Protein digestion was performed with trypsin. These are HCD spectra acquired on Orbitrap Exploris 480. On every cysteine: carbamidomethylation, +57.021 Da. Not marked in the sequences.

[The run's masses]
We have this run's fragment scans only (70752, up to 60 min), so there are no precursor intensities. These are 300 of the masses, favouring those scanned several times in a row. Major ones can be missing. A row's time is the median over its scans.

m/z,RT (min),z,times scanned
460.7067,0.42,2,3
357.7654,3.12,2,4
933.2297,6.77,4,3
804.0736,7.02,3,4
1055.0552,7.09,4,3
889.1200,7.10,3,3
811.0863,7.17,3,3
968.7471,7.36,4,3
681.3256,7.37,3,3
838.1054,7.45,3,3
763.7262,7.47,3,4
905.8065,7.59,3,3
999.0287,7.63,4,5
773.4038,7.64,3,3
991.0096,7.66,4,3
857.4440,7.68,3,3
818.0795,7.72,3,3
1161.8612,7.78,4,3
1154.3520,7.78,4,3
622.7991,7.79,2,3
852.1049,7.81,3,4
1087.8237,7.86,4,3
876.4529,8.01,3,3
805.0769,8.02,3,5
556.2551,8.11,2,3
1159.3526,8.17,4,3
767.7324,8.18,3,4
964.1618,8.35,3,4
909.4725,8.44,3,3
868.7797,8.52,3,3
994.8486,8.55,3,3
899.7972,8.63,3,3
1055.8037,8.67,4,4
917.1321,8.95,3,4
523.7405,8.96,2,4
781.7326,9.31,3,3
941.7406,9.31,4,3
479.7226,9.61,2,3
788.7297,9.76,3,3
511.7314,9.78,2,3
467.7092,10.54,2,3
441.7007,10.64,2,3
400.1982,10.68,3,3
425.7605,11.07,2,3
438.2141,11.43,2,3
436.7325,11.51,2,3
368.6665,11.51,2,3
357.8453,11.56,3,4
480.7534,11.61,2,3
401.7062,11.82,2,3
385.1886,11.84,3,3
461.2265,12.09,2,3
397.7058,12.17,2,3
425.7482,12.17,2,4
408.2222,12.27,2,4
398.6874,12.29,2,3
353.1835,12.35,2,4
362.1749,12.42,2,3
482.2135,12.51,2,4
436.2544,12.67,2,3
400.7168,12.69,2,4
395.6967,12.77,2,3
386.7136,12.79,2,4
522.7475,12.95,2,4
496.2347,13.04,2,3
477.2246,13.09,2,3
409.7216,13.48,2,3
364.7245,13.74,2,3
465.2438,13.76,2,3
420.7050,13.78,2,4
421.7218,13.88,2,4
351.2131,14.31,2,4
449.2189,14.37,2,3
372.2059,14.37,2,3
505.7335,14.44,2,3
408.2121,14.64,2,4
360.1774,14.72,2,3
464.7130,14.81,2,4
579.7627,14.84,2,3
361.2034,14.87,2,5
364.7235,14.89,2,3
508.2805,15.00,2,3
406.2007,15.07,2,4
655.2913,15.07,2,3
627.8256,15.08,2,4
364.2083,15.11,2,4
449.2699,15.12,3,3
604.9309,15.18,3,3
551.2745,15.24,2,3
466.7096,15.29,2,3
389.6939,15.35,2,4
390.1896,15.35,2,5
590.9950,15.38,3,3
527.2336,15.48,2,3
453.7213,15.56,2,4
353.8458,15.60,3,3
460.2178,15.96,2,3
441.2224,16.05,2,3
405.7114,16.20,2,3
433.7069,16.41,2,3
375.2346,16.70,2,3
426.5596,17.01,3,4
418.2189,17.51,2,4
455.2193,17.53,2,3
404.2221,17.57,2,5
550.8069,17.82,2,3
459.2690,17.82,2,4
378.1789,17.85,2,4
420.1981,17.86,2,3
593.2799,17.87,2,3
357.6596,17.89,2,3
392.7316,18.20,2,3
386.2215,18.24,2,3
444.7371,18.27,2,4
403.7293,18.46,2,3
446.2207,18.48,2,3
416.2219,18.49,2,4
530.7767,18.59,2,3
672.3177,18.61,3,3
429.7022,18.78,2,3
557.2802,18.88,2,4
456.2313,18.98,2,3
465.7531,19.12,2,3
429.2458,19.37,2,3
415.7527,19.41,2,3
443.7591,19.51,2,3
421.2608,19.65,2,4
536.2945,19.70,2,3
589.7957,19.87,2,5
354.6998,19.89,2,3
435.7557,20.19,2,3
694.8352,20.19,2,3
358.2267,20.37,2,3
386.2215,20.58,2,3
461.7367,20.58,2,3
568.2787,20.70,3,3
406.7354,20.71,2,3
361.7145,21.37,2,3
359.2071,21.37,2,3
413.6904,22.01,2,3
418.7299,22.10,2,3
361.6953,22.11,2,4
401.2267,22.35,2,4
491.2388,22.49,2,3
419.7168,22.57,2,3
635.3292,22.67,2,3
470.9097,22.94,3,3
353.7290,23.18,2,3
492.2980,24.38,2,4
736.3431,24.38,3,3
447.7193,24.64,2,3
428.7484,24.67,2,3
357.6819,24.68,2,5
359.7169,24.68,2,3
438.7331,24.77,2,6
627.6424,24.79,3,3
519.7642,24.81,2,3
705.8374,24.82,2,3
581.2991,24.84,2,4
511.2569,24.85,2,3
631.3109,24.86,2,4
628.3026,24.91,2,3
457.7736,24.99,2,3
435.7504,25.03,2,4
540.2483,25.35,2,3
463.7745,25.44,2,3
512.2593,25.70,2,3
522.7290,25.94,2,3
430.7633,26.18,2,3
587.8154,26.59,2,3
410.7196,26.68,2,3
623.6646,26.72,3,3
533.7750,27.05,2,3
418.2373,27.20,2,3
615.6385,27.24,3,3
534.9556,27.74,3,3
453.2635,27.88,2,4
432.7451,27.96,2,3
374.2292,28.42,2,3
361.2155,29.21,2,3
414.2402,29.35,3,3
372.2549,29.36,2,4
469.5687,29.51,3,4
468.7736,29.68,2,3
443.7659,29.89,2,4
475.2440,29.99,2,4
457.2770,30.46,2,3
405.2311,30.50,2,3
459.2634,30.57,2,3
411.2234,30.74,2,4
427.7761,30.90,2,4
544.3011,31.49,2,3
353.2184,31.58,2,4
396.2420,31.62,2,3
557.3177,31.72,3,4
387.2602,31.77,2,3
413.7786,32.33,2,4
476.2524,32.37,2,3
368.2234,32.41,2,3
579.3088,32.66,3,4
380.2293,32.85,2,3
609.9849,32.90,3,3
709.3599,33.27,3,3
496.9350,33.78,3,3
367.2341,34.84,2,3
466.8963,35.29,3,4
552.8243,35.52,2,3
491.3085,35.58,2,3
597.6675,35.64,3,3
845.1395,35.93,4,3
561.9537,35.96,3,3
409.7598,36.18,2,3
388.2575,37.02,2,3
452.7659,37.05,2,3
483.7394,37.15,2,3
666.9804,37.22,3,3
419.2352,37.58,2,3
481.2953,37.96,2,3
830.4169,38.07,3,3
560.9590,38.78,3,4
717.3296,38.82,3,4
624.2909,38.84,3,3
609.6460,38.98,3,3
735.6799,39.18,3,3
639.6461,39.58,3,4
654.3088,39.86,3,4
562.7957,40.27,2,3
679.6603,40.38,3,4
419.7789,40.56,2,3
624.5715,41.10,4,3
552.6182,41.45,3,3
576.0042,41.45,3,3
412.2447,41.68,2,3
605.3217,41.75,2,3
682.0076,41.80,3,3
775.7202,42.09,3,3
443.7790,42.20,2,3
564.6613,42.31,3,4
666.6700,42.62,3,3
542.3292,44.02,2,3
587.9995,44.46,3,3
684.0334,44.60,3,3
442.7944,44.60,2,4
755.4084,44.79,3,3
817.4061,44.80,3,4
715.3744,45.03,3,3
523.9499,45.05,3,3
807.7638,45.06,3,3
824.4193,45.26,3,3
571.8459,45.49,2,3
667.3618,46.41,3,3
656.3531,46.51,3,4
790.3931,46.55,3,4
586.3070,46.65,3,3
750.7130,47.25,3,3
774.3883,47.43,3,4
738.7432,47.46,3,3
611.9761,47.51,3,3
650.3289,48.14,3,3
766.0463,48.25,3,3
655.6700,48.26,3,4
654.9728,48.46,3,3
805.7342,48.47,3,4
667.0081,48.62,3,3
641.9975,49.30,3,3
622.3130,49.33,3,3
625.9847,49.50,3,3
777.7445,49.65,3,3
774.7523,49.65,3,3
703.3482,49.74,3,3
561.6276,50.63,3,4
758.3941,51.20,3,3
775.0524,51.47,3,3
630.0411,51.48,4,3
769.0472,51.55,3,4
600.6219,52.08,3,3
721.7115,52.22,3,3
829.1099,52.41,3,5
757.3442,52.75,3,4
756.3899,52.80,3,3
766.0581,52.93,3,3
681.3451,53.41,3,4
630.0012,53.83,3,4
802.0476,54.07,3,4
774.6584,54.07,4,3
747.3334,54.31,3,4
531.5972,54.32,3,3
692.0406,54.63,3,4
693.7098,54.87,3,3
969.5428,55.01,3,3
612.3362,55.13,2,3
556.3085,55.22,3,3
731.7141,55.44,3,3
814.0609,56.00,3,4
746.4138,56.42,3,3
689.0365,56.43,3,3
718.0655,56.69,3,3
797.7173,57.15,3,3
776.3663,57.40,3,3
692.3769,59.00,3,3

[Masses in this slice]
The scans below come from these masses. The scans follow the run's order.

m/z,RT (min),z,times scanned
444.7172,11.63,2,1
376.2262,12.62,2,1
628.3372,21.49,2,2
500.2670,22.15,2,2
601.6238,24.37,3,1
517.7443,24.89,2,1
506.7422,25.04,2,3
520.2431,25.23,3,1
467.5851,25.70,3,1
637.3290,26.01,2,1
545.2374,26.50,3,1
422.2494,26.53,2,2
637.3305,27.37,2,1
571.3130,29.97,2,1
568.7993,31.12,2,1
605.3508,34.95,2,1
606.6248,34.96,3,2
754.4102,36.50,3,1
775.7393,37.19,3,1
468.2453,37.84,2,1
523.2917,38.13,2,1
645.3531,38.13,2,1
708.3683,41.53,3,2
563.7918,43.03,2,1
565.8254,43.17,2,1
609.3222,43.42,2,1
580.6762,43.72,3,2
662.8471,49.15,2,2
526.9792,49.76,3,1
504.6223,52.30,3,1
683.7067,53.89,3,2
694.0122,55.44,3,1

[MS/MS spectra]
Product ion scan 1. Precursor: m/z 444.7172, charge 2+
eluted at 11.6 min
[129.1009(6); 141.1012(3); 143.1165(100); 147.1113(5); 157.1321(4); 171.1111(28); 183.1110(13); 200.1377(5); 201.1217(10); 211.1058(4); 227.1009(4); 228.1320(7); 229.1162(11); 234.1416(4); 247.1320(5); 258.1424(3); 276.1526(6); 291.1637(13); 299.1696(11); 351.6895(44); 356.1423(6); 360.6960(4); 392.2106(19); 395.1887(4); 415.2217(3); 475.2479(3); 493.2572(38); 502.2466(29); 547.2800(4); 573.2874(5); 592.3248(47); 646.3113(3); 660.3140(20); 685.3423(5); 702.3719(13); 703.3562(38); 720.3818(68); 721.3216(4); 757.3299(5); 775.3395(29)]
Putative peptide: IDSAPEEK
Assignment confidence: 0.99
Fragment matches:
129.1009 y1-H2O
147.1113 y1
201.1217 a2
211.1058 b2-H2O
229.1162 b2
258.1424 y2-H2O
276.1526 y2
356.1423 internal PEE
502.2466 y4
573.2874 y5
660.3140 y6
757.3299 y7-H2O
775.3395 y7

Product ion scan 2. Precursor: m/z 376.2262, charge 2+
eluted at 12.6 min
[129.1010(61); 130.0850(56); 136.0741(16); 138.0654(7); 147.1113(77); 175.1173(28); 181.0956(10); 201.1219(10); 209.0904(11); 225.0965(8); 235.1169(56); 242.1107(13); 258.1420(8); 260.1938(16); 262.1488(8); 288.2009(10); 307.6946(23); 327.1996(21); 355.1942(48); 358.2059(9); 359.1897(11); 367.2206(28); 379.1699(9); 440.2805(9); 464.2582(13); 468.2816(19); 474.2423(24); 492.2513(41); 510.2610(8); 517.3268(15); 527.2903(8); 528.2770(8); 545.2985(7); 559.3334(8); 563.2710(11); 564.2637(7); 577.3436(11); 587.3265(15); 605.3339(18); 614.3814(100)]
Putative peptide: HPSGLIK
Assignment confidence: 0.80
Fragment matches:
129.1010 y1-H2O
130.0850 y1-NH3
147.1113 y1
235.1169 b2
242.1107 internal PSG
258.1420 internal SGL
260.1938 y2
307.6946 y6 2+
355.1942 internal PSGL
367.2206 p-H2O 2+
379.1699 b4
464.2582 a5
474.2423 b5-H2O
492.2513 b5
517.3268 y5
577.3436 a6
587.3265 b6-H2O
605.3339 b6
614.3814 y6

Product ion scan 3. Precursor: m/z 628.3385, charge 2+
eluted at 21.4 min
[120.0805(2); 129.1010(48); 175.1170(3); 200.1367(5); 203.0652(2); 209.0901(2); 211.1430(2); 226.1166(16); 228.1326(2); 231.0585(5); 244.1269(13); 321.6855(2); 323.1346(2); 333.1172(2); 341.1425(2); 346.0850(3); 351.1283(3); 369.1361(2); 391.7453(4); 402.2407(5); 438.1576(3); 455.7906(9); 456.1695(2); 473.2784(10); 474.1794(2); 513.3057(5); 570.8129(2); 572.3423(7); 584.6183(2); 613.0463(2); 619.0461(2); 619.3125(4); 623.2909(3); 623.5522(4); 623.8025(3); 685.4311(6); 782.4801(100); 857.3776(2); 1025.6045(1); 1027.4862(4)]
Putative peptide: DDDKPLVAGVAR
Assignment confidence: 0.99
Fragment matches:
175.1170 y1
203.0652 a2
211.1430 internal PL
228.1326 internal VAG
231.0585 b2
244.1269 internal DK
346.0850 b3
391.7453 y8 2+
402.2407 y4
455.7906 y9 2+
456.1695 b4-H2O
473.2784 y5
474.1794 b4
513.3057 y10 2+
570.8129 y11 2+
572.3423 y6
685.4311 y7
782.4801 y8
1025.6045 y10

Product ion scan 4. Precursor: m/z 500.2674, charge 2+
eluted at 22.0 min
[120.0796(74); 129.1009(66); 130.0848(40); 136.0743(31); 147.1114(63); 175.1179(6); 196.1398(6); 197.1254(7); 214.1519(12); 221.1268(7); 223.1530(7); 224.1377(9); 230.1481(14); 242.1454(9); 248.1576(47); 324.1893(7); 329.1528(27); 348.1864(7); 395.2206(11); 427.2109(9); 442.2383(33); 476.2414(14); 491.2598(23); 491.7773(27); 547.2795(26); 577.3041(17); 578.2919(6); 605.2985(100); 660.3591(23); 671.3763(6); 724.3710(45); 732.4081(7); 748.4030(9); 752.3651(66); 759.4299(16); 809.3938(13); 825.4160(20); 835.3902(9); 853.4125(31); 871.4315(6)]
Putative peptide: RGDLYFTK
Assignment confidence: 0.95
Fragment matches:
120.0796 imm(F)
129.1009 y1-H2O
130.0848 y1-NH3
136.0743 imm(Y)
147.1114 y1
230.1481 y2-H2O
248.1576 y2
329.1528 b3
395.2206 y3
427.2109 b7 2+
442.2383 b4
491.2598 p-H2O 2+
577.3041 a5
605.2985 b5
671.3763 y5
724.3710 a6
752.3651 b6
825.4160 y7-H2O
835.3902 b7-H2O
853.4125 b7

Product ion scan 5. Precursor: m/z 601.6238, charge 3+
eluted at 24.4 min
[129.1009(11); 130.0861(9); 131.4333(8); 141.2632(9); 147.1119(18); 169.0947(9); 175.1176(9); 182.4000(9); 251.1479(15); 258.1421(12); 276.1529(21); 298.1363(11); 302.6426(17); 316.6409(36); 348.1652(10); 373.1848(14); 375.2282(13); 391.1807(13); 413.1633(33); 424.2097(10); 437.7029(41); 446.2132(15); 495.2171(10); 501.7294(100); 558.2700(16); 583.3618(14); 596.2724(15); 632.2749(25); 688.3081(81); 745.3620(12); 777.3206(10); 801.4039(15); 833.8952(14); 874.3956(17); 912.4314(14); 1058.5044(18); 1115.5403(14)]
Putative peptide: HLDEHLEQLPAEDEK
Assignment confidence: 0.99
Fragment matches:
129.1009 y1-H2O
130.0861 y1-NH3
147.1119 y1
169.0947 internal PA
251.1479 b2
258.1421 y2-H2O
276.1529 y2
298.1363 internal PAE
316.6409 b5 2+
348.1652 b3-H2O
373.1848 b6 2+
391.1807 y3
413.1633 internal PAED
437.7029 b7 2+
495.2171 b4
501.7294 b8 2+
558.2700 b9 2+
632.2749 b5
688.3081 y6
745.3620 b6
801.4039 y7
874.3956 b7
912.4314 y8-NH3
1058.5044 y9
1115.5403 b9

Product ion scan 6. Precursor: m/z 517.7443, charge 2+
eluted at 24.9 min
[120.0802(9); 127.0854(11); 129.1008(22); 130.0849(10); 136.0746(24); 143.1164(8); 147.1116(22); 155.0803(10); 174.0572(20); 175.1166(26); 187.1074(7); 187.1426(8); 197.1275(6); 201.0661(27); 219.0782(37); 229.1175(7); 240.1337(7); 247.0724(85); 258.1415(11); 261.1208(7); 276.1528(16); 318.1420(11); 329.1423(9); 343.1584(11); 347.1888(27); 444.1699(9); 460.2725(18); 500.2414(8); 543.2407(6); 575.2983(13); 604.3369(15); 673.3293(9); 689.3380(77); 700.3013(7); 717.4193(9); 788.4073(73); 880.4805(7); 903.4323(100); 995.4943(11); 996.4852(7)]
Putative peptide: MDVNDLAEK
Assignment confidence: 0.99
Fragment matches:
129.1008 y1-H2O
130.0849 y1-NH3
147.1116 y1
219.0782 a2
229.1175 internal DL
247.0724 b2
258.1415 y2-H2O
276.1528 y2
318.1420 a3
329.1423 internal DVN
343.1584 internal NDL
347.1888 y3
444.1699 internal DVND
460.2725 y4
575.2983 y5
689.3380 y6
788.4073 y7
903.4323 y8

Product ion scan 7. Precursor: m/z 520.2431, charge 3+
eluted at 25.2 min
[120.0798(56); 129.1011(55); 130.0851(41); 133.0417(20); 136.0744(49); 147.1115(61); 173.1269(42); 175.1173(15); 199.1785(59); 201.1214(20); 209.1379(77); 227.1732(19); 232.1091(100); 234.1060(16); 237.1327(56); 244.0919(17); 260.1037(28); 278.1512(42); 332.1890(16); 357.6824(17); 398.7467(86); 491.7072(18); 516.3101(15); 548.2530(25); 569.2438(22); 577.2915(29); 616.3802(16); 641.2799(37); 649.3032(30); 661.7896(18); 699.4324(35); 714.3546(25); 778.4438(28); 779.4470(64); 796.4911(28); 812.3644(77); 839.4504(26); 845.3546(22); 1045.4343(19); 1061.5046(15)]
Putative peptide: HVTCAFEHGLEMK
Assignment confidence: 0.99
Fragment matches:
120.0798 imm(F)
129.1011 y1-H2O
130.0851 y1-NH3
133.0417 imm(C(cam))
147.1115 y1
209.1379 a2
237.1327 b2
278.1512 y2
357.6824 y6 2+
491.7072 b8 2+
569.2438 b5
577.2915 y5
641.2799 b11 2+
661.7896 y11 2+
714.3546 y6
845.3546 b7
1061.5046 y9

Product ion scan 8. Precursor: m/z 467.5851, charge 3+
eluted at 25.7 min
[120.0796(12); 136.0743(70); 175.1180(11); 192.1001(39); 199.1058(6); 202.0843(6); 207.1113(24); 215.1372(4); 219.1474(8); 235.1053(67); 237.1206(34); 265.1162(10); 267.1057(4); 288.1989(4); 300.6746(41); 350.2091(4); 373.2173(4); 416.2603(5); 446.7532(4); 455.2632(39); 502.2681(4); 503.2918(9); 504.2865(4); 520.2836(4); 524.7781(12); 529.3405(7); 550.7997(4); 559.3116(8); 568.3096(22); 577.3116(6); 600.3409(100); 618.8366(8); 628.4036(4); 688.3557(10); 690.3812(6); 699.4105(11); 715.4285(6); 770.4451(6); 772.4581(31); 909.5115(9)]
Putative peptide: YTPEHGSVLQIR isolated at M+1
Assignment confidence: 0.99
Fragment matches:
136.0743 imm(Y)
175.1180 y1
237.1206 a2
265.1162 b2
288.1989 y2
416.2603 y3
446.7532 y8-NH3 2+
455.2632 y8 2+
529.3405 y4
559.3116 y10-H2O 2+
568.3096 y10 2+
618.8366 y11 2+
628.4036 y5
715.4285 y6
772.4581 y7
909.5115 y8

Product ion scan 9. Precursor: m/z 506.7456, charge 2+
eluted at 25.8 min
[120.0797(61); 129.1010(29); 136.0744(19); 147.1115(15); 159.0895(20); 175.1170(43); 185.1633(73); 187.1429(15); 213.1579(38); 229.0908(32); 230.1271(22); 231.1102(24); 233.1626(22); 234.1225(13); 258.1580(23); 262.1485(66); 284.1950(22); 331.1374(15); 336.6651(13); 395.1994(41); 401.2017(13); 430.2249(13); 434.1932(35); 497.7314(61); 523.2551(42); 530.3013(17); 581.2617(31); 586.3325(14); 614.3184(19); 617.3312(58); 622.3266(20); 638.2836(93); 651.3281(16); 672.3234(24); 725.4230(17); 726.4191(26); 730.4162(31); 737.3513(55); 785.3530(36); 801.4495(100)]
Putative peptide: QFDVQGYR
Assignment confidence: 0.90
Fragment matches:
120.0797 imm(F)
136.0744 imm(Y)
175.1170 y1
395.1994 y3
434.1932 y7-NH3 2+
497.7314 p-H2O 2+
523.2551 y4
622.3266 y5
737.3513 y6
Another precursor seems to contribute: LVALSAGVQR [z=2] - b2 213.1579, b3 284.1950, y5 530.3013, y6 617.3312, y7 730.4162, y8 801.4495

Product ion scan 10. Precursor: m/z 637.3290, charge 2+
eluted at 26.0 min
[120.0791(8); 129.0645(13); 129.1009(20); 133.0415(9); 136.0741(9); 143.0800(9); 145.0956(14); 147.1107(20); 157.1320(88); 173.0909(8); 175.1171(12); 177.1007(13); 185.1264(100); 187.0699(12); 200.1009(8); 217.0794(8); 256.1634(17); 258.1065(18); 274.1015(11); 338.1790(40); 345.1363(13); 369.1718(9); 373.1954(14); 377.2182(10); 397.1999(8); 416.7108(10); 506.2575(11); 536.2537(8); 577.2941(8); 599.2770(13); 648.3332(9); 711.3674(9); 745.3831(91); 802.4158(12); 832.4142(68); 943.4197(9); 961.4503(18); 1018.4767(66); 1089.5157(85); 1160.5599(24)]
Putative peptide: LAAGESPAAEMVK
Assignment confidence: 0.99
Fragment matches:
129.0645 internal AG
129.1009 y1-H2O
143.0800 internal AA
147.1107 y1
157.1320 a2
185.1264 b2
187.0699 internal GE
200.1009 internal AAG
217.0794 internal ES
256.1634 b3
258.1065 internal AGE
274.1015 internal GES
345.1363 internal AGES
369.1718 internal PAAE
373.1954 y7 2+
377.2182 y3
416.7108 y8 2+
506.2575 y4
536.2537 y11-H2O 2+
577.2941 y5
599.2770 internal PAAEMV
648.3332 y6
745.3831 y7
832.4142 y8
961.4503 y9
1018.4767 y10
1089.5157 y11
1160.5599 y12

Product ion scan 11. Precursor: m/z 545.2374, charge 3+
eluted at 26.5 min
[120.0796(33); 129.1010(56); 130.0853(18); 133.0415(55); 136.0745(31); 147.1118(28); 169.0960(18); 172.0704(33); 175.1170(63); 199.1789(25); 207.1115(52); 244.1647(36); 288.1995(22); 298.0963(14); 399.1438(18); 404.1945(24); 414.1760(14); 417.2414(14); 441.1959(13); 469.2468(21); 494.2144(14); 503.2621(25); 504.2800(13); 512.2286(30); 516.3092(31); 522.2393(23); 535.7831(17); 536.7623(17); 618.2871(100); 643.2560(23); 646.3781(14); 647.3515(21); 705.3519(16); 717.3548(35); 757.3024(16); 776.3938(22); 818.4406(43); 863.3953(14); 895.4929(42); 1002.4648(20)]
Putative peptide: CHTIMNCVDVCPK
Assignment confidence: 0.99
Fragment matches:
129.1010 y1-H2O
130.0853 y1-NH3
133.0415 a1
147.1118 y1
244.1647 y2
298.0963 b2
399.1438 b3
404.1945 y3
494.2144 b4-H2O
503.2621 y4
512.2286 b4
618.2871 y5
717.3548 y6
757.3024 b6

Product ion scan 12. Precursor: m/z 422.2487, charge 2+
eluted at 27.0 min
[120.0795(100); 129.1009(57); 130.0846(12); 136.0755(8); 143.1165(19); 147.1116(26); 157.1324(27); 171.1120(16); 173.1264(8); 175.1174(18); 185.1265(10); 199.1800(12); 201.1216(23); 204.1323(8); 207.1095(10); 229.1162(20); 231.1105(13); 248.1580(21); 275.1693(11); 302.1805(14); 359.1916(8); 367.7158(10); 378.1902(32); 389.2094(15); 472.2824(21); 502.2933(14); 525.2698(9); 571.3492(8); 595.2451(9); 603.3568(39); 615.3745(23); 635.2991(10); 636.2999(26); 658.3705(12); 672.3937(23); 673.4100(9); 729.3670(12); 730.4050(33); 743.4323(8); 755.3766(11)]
Putative peptide: IDLINAGK
Assignment confidence: 0.99
Fragment matches:
129.1009 y1-H2O
130.0846 y1-NH3
147.1116 y1
201.1216 a2
204.1323 y2
229.1162 b2
275.1693 y3
389.2094 y4
502.2933 y5
615.3745 y6
730.4050 y7

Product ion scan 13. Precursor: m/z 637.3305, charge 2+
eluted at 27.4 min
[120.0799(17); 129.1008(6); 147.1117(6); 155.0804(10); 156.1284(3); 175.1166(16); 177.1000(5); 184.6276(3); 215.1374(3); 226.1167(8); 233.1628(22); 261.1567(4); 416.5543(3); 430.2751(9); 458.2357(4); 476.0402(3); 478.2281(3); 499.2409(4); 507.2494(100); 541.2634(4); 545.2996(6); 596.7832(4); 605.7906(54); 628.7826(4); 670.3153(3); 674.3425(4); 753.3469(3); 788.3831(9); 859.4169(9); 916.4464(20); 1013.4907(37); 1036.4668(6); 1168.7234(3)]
Putative peptide: FIPGANEDGVVR
Assignment confidence: 0.99
Fragment matches:
120.0799 imm(F)
155.0804 internal PG
175.1166 y1
226.1167 internal PGA
233.1628 a2
261.1567 b2
430.2751 y4
507.2494 y10 2+
545.2996 y5
674.3425 y6
788.3831 y7
859.4169 y8
916.4464 y9
1013.4907 y10

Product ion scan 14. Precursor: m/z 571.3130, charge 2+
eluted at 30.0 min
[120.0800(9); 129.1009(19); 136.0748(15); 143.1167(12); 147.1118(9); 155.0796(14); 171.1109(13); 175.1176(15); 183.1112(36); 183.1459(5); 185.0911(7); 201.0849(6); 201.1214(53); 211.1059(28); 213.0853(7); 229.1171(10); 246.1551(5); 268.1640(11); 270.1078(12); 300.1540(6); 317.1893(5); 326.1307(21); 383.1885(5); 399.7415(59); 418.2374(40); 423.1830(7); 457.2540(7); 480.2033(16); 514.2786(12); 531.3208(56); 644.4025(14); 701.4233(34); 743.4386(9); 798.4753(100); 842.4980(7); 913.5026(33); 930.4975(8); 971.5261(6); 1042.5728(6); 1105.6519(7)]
Putative peptide: EVDPGLITAAR
Assignment confidence: 0.99
Fragment matches:
143.1167 internal GL-CO
155.0796 internal PG
171.1109 internal GL
175.1176 y1
185.0911 internal DP-CO
201.1214 a2
211.1059 b2-H2O
213.0853 internal DP
229.1171 b2
246.1551 y2
268.1640 internal PGL
270.1078 internal DPG
317.1893 y3
326.1307 b3-H2O
383.1885 internal DPGL
399.7415 y8 2+
418.2374 y4
423.1830 b4-H2O
457.2540 y9 2+
480.2033 b5-H2O
531.3208 y5
644.4025 y6
701.4233 y7
798.4753 y8
913.5026 y9

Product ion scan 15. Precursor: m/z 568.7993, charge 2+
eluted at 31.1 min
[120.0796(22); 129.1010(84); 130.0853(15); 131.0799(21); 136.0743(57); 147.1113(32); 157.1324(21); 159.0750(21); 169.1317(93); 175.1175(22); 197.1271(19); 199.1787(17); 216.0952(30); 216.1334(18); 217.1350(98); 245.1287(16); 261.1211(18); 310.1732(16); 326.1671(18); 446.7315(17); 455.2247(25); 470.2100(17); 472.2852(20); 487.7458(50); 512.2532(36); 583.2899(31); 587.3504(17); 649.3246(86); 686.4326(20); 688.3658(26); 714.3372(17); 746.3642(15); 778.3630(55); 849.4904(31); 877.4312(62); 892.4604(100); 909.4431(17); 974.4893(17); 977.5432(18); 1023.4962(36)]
Putative peptide: IMGFGHAIYK
Assignment confidence: 0.99
Fragment matches:
120.0796 imm(F)
129.1010 y1-H2O
130.0853 y1-NH3
136.0743 imm(Y)
147.1113 y1
217.1350 a2
245.1287 b2
310.1732 y2
446.7315 y8 2+
512.2532 y9 2+
688.3658 y6
714.3372 b7
892.4604 y8
1023.4962 y9

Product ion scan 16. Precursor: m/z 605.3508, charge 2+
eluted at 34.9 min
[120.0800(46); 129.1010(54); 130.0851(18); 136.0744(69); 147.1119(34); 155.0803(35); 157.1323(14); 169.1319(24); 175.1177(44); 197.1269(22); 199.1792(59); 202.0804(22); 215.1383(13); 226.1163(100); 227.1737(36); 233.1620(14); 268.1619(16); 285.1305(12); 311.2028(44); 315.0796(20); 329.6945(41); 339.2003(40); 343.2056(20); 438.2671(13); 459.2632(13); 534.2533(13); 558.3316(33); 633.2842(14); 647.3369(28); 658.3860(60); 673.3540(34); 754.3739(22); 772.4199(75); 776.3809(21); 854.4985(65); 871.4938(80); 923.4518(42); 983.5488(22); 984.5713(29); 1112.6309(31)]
Putative peptide: PGAIVVDVGINR
Assignment confidence: 0.99
Fragment matches:
155.0803 b2
175.1177 y1
226.1163 b3
311.2028 a4
339.2003 b4
438.2671 b5
459.2632 y4
558.3316 y5
673.3540 y6
772.4199 y7
871.4938 y8
984.5713 y9
1112.6309 y11

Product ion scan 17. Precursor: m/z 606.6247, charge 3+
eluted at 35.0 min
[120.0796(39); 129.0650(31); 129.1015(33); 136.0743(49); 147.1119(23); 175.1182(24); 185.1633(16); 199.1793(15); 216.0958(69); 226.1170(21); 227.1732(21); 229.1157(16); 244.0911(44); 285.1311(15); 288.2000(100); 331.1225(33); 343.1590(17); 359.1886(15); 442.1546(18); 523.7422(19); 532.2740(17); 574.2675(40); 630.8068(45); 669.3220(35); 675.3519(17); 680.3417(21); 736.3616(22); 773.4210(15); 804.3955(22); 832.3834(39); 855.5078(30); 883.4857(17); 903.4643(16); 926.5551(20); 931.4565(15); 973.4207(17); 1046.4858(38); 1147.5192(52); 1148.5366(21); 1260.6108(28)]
Putative peptide: TNDQVLTDVYHEDLR
Assignment confidence: 0.99
Fragment matches:
136.0743 imm(Y)
175.1182 y1
216.0958 b2
229.1157 internal DL
244.0911 internal DQ
288.2000 y2
331.1225 b3
343.1590 internal DQV
442.1546 b4-NH3
523.7422 y8 2+
532.2740 y4
574.2675 y9 2+
630.8068 y10 2+
669.3220 y5
680.3417 y11 2+
832.3834 y6
931.4565 y7
1046.4858 y8
1147.5192 y9
1260.6108 y10

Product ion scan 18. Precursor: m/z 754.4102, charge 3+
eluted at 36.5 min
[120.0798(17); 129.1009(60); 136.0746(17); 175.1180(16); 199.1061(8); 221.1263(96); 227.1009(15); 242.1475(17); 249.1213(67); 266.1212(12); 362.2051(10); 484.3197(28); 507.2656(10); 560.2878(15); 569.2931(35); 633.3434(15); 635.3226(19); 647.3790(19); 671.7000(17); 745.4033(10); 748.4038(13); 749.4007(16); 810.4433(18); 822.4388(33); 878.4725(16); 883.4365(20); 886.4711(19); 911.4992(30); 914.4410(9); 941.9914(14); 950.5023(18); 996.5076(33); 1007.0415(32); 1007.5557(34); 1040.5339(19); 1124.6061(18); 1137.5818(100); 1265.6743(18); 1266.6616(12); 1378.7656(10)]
Putative peptide: no reliable match

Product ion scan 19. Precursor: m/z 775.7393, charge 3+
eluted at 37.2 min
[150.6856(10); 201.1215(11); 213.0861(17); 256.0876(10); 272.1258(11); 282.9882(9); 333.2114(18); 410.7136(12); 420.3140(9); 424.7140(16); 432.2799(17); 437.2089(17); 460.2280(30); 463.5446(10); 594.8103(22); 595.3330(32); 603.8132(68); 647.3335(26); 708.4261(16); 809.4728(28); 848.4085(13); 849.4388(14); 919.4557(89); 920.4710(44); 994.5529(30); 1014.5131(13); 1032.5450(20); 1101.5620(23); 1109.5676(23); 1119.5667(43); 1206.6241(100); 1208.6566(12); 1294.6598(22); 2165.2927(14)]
Putative peptide: TPTHPNSLALSPDGQTLYVSVK
Assignment confidence: 0.99
Fragment matches:
201.1215 internal SL
213.0861 internal PD
333.2114 y3
424.7140 b8 2+
432.2799 y4
437.2089 b4
460.2280 b9 2+
594.8103 y11-H2O 2+
595.3330 y5
603.8132 y11 2+
647.3335 y12 2+
708.4261 y6
809.4728 y7
848.4085 b8
919.4557 b9
994.5529 y9
1014.5131 b10-H2O
1032.5450 b10
1101.5620 b11-H2O
1109.5676 y10
1119.5667 b11
1206.6241 y11

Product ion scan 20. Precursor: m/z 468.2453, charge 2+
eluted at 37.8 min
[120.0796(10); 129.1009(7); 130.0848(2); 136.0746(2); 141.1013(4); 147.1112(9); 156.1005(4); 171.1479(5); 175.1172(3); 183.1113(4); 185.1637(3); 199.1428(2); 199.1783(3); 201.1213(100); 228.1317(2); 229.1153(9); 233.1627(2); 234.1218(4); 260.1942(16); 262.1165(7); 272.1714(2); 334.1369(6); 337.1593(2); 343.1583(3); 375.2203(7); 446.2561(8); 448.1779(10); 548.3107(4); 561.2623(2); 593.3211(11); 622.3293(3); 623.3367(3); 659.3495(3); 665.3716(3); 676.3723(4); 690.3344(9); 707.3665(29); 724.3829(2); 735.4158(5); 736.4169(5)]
Putative peptide: DINFADLK
Assignment confidence: 0.99
Fragment matches:
120.0796 imm(F)
129.1009 y1-H2O
130.0848 y1-NH3
147.1112 y1
201.1213 a2
228.1317 internal IN
229.1153 b2
234.1218 internal NF-CO
260.1942 y2
262.1165 internal NF
334.1369 internal FAD
343.1583 b3
375.2203 y3
446.2561 y4
448.1779 internal NFAD
561.2623 b5
593.3211 y5
690.3344 y6-NH3
707.3665 y6

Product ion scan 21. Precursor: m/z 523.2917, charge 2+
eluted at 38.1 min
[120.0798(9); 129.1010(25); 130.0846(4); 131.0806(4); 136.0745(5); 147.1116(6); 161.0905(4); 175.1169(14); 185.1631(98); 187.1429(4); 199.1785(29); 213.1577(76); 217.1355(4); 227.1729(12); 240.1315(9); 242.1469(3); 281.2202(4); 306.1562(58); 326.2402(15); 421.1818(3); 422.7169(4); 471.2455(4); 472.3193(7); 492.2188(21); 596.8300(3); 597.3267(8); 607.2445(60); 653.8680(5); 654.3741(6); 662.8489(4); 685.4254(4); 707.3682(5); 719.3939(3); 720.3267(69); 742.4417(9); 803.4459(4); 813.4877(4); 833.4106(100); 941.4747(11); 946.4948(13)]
Putative peptide: VLLIDADMR
Assignment confidence: 0.99
Fragment matches:
175.1169 y1
185.1631 a2
199.1785 internal LL-CO
213.1577 b2
227.1729 internal LL
306.1562 y2
326.2402 b3
421.1818 y3
492.2188 y4
607.2445 y5
720.3267 y6
833.4106 y7
946.4948 y8

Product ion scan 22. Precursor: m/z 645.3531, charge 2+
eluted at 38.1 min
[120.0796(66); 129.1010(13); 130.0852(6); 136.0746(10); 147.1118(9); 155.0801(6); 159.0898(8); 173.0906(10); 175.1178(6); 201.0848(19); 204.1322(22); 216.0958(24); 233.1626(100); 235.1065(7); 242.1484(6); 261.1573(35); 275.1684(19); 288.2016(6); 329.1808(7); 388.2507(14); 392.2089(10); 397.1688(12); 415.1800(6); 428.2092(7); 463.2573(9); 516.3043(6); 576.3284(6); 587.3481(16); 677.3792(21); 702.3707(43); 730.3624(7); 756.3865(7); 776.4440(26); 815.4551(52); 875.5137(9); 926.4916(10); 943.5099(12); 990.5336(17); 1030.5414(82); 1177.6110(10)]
Putative peptide: EAVDVVTAITGSK
Assignment confidence: 0.99
Fragment matches:
129.1010 y1-H2O
130.0852 y1-NH3
147.1118 y1
173.0906 a2
201.0848 b2
392.2089 y4
397.1688 b4-H2O
415.1800 b4
576.3284 y6
677.3792 y7
776.4440 y8
875.5137 y9
990.5336 y10

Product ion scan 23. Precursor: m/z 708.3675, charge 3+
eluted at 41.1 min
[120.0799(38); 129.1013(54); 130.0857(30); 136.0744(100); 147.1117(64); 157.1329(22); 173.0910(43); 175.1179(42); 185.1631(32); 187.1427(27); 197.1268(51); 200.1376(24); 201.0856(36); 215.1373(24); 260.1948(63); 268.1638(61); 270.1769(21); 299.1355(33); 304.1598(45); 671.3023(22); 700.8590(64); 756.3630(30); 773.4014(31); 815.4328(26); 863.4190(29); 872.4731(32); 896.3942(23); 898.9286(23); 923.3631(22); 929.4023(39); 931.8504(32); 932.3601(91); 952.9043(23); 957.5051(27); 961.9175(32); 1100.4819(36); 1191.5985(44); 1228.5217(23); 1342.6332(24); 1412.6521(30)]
Putative peptide: ITALNVVALQGNPEHFDER
Assignment confidence: 0.99
Fragment matches:
120.0799 imm(F)
175.1179 y1
187.1427 a2
197.1268 b2-H2O
215.1373 b2
268.1638 b3-H2O
270.1769 internal VVA
304.1598 y2
671.3023 y11 2+
756.3630 y13 2+
929.4023 y7
1100.4819 y9
1228.5217 y10
1412.6521 y12

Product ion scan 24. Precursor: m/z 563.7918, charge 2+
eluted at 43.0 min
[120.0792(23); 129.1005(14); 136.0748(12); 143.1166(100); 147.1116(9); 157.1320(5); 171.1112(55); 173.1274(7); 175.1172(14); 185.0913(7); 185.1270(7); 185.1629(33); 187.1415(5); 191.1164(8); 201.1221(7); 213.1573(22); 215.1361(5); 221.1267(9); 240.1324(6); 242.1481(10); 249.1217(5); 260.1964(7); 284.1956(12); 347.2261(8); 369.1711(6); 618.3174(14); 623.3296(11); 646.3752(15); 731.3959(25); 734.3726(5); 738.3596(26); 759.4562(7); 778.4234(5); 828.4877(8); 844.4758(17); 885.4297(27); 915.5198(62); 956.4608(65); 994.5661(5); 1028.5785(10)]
Putative peptide: AVAFDFESLK
Assignment confidence: 0.99
Fragment matches:
120.0792 imm(F)
129.1005 y1-H2O
143.1166 a2
147.1116 y1
171.1112 b2
173.1274 internal SL-CO
201.1221 internal SL
242.1481 b3
260.1964 y2
347.2261 y3
623.3296 y5
738.3596 y6
885.4297 y7
956.4608 y8

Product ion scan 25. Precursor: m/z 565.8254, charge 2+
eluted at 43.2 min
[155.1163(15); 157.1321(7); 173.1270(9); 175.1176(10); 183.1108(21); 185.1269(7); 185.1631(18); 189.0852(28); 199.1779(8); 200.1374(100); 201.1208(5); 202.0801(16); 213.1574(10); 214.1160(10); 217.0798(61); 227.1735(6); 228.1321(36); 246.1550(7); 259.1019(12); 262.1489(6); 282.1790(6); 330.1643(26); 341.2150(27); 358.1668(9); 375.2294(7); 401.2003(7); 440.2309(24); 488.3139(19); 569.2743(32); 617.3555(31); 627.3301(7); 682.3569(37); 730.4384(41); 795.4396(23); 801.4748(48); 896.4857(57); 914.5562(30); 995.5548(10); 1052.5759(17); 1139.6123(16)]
Putative peptide: SELALELISR
Assignment confidence: 0.99
Fragment matches:
175.1176 y1
189.0852 a2
217.0798 b2
262.1489 y2
330.1643 b3
375.2294 y3
401.2003 b4
488.3139 y4
617.3555 y5
730.4384 y6
801.4748 y7
914.5562 y8

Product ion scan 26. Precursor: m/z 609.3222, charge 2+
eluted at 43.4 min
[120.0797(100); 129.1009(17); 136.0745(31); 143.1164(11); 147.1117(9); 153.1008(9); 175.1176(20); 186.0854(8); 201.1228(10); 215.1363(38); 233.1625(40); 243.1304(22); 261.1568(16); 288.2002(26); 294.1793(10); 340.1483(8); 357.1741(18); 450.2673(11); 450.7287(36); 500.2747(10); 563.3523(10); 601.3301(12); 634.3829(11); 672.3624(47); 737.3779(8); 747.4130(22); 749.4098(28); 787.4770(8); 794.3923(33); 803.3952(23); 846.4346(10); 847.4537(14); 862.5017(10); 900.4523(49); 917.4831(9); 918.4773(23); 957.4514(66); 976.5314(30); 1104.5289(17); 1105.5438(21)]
Putative peptide: LGFPMATPDLR
Assignment confidence: 0.99
Fragment matches:
120.0797 imm(F)
143.1164 a2
153.1008 b2-H2O
175.1176 y1
288.2002 y2
450.7287 y8 2+
500.2747 y4
601.3301 y5
672.3624 y6
803.3952 y7
900.4523 y8
1104.5289 y10

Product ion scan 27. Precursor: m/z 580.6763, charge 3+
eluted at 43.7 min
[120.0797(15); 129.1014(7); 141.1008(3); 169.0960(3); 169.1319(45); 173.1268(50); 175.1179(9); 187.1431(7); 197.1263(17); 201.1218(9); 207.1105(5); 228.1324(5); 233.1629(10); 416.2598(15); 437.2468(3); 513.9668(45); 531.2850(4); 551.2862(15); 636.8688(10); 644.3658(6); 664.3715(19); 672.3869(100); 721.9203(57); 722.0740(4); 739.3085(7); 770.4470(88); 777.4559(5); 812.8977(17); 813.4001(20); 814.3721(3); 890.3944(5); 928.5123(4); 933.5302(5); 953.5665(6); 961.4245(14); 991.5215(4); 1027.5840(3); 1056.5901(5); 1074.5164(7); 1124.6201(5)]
Putative peptide: SLPVAYRPLVLDQLR
Assignment confidence: 0.99
Fragment matches:
169.1319 internal PV-CO
173.1268 a2
175.1179 y1
197.1263 internal PV
201.1218 b2
416.2598 y3
513.9668 y13 3+
531.2850 y4
636.8688 y10 2+
644.3658 y5
672.3869 y11 2+
721.9203 y12 2+
770.4470 y13 2+
953.5665 y8

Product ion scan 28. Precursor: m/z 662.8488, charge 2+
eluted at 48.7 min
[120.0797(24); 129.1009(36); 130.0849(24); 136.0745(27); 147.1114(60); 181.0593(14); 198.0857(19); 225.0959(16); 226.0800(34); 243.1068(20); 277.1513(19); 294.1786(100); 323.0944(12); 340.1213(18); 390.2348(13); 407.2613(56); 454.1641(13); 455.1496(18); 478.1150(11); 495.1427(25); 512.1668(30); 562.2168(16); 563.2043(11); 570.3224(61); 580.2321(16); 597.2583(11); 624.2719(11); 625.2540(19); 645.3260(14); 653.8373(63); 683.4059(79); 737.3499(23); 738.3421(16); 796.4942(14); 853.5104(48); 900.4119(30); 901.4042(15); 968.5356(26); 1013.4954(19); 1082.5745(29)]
Putative peptide: QNNDGILYLFK
Assignment confidence: 0.99
Fragment matches:
120.0797 imm(F)
129.1009 y1-H2O
130.0849 y1-NH3
136.0745 imm(Y)
147.1114 y1
225.0959 b2-H2O
226.0800 b2-NH3
243.1068 b2
277.1513 y2-NH3
294.1786 y2
340.1213 b3-NH3
390.2348 y3-NH3
407.2613 y3
454.1641 b4-H2O
455.1496 b4-NH3
512.1668 b5-NH3
570.3224 y4
624.2719 b6-H2O
625.2540 b6-NH3
653.8373 p-H2O 2+
683.4059 y5
737.3499 b7-H2O
796.4942 y6
853.5104 y7
900.4119 b8-H2O
901.4042 b8-NH3
968.5356 y8
1013.4954 b9-H2O
1082.5745 y9

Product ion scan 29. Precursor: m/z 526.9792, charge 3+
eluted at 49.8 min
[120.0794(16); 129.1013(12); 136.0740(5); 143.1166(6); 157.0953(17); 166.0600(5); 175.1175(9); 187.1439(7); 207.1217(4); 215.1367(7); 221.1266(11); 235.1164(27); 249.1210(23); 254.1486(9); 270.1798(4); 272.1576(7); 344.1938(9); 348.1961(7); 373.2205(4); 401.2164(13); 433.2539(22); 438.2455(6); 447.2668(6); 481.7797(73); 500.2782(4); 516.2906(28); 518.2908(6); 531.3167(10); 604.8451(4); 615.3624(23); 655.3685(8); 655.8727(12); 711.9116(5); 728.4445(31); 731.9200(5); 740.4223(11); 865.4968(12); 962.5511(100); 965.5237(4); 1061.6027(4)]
Putative peptide: VGLTFVPHLVPMIR
Assignment confidence: 0.99
Fragment matches:
120.0794 imm(F)
129.1013 a2
157.0953 b2
175.1175 y1
187.1439 internal LT-CO
207.1217 internal PH-CO
215.1367 internal LT
221.1266 internal TF-CO
235.1164 internal PH
249.1210 internal TF
254.1486 internal GLT-H2O
270.1798 b3
272.1576 internal GLT
344.1938 internal FVP
433.2539 y7 2+
447.2668 internal VPHL
481.7797 y8 2+
500.2782 b5-H2O
516.2906 y4
518.2908 b5
531.3167 y9 2+
604.8451 y10 2+
615.3624 y5
655.3685 y11 2+
655.8727 y11 2+ isotope
711.9116 y12 2+
728.4445 y6
731.9200 y13-NH3 2+
740.4223 y13 2+
865.4968 y7
962.5511 y8
1061.6027 y9

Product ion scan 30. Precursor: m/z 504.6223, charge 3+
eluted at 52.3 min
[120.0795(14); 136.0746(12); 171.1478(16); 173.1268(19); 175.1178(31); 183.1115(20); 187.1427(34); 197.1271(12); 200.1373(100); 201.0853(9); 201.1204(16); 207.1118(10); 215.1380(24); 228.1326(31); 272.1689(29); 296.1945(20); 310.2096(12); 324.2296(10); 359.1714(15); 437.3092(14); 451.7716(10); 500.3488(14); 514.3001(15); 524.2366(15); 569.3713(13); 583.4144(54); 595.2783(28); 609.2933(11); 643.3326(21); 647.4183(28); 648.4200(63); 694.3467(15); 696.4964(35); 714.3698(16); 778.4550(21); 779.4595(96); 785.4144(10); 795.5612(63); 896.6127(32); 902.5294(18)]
Putative peptide: no confident match

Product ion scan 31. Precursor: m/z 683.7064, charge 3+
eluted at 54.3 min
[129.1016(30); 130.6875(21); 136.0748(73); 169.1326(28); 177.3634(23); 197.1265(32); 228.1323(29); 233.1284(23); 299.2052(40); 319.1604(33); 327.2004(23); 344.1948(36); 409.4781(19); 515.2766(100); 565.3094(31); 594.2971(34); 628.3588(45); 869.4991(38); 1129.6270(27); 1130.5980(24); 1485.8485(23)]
Putative peptide: IGGVPVFYSPYLQLPVGDK
Assignment confidence: 0.90
Fragment matches:
129.1016 y1-H2O
136.0748 imm(Y)
169.1326 internal VP-CO
197.1265 internal VP
228.1323 b3
299.2052 a4
319.1604 y3
327.2004 b4
344.1948 internal PVF
515.2766 y5
565.3094 y10 2+
628.3588 y6
869.4991 y8
1129.6270 y10

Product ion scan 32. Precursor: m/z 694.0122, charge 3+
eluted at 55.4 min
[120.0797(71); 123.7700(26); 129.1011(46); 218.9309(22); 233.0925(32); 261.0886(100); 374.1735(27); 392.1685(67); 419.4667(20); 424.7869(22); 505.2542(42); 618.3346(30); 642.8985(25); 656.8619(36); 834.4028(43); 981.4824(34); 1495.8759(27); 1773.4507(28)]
Putative peptide: MEIPAGLTQSAFSELIGCR
Assignment confidence: 0.90
Fragment matches:
120.0797 imm(F)
233.0925 a2
261.0886 b2
374.1735 b3
392.1685 y3
505.2542 y4
618.3346 y5
834.4028 y7
981.4824 y8

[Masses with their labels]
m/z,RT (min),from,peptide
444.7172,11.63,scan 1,IDSAPEEK
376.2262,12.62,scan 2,HPSGLIK (uncertain)
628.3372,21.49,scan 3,DDDKPLVAGVAR
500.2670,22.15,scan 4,RGDLYFTK
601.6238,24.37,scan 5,HLDEHLEQLPAEDEK
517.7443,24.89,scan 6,MDVNDLAEK
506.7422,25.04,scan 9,QFDVQGYR
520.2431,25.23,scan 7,HVTCAFEHGLEMK
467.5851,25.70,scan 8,YTPEHGSVLQIR isolated at M+1
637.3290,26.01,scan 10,LAAGESPAAEMVK
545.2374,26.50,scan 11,CHTIMNCVDVCPK
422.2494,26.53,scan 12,IDLINAGK
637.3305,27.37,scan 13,FIPGANEDGVVR
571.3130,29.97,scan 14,EVDPGLITAAR
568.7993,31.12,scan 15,IMGFGHAIYK
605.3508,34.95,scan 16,PGAIVVDVGINR
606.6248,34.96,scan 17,TNDQVLTDVYHEDLR
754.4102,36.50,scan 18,not assigned
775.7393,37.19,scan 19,TPTHPNSLALSPDGQTLYVSVK
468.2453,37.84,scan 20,DINFADLK
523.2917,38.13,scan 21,VLLIDADMR
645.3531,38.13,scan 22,EAVDVVTAITGSK
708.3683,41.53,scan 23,ITALNVVALQGNPEHFDER
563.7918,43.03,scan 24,AVAFDFESLK
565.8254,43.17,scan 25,SELALELISR
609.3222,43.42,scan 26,LGFPMATPDLR
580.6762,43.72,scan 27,SLPVAYRPLVLDQLR
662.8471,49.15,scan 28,QNNDGILYLFK
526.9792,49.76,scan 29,VGLTFVPHLVPMIR
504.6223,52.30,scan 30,not assigned
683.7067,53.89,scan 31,IGGVPVFYSPYLQLPVGDK
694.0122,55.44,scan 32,MEIPAGLTQSAFSELIGCR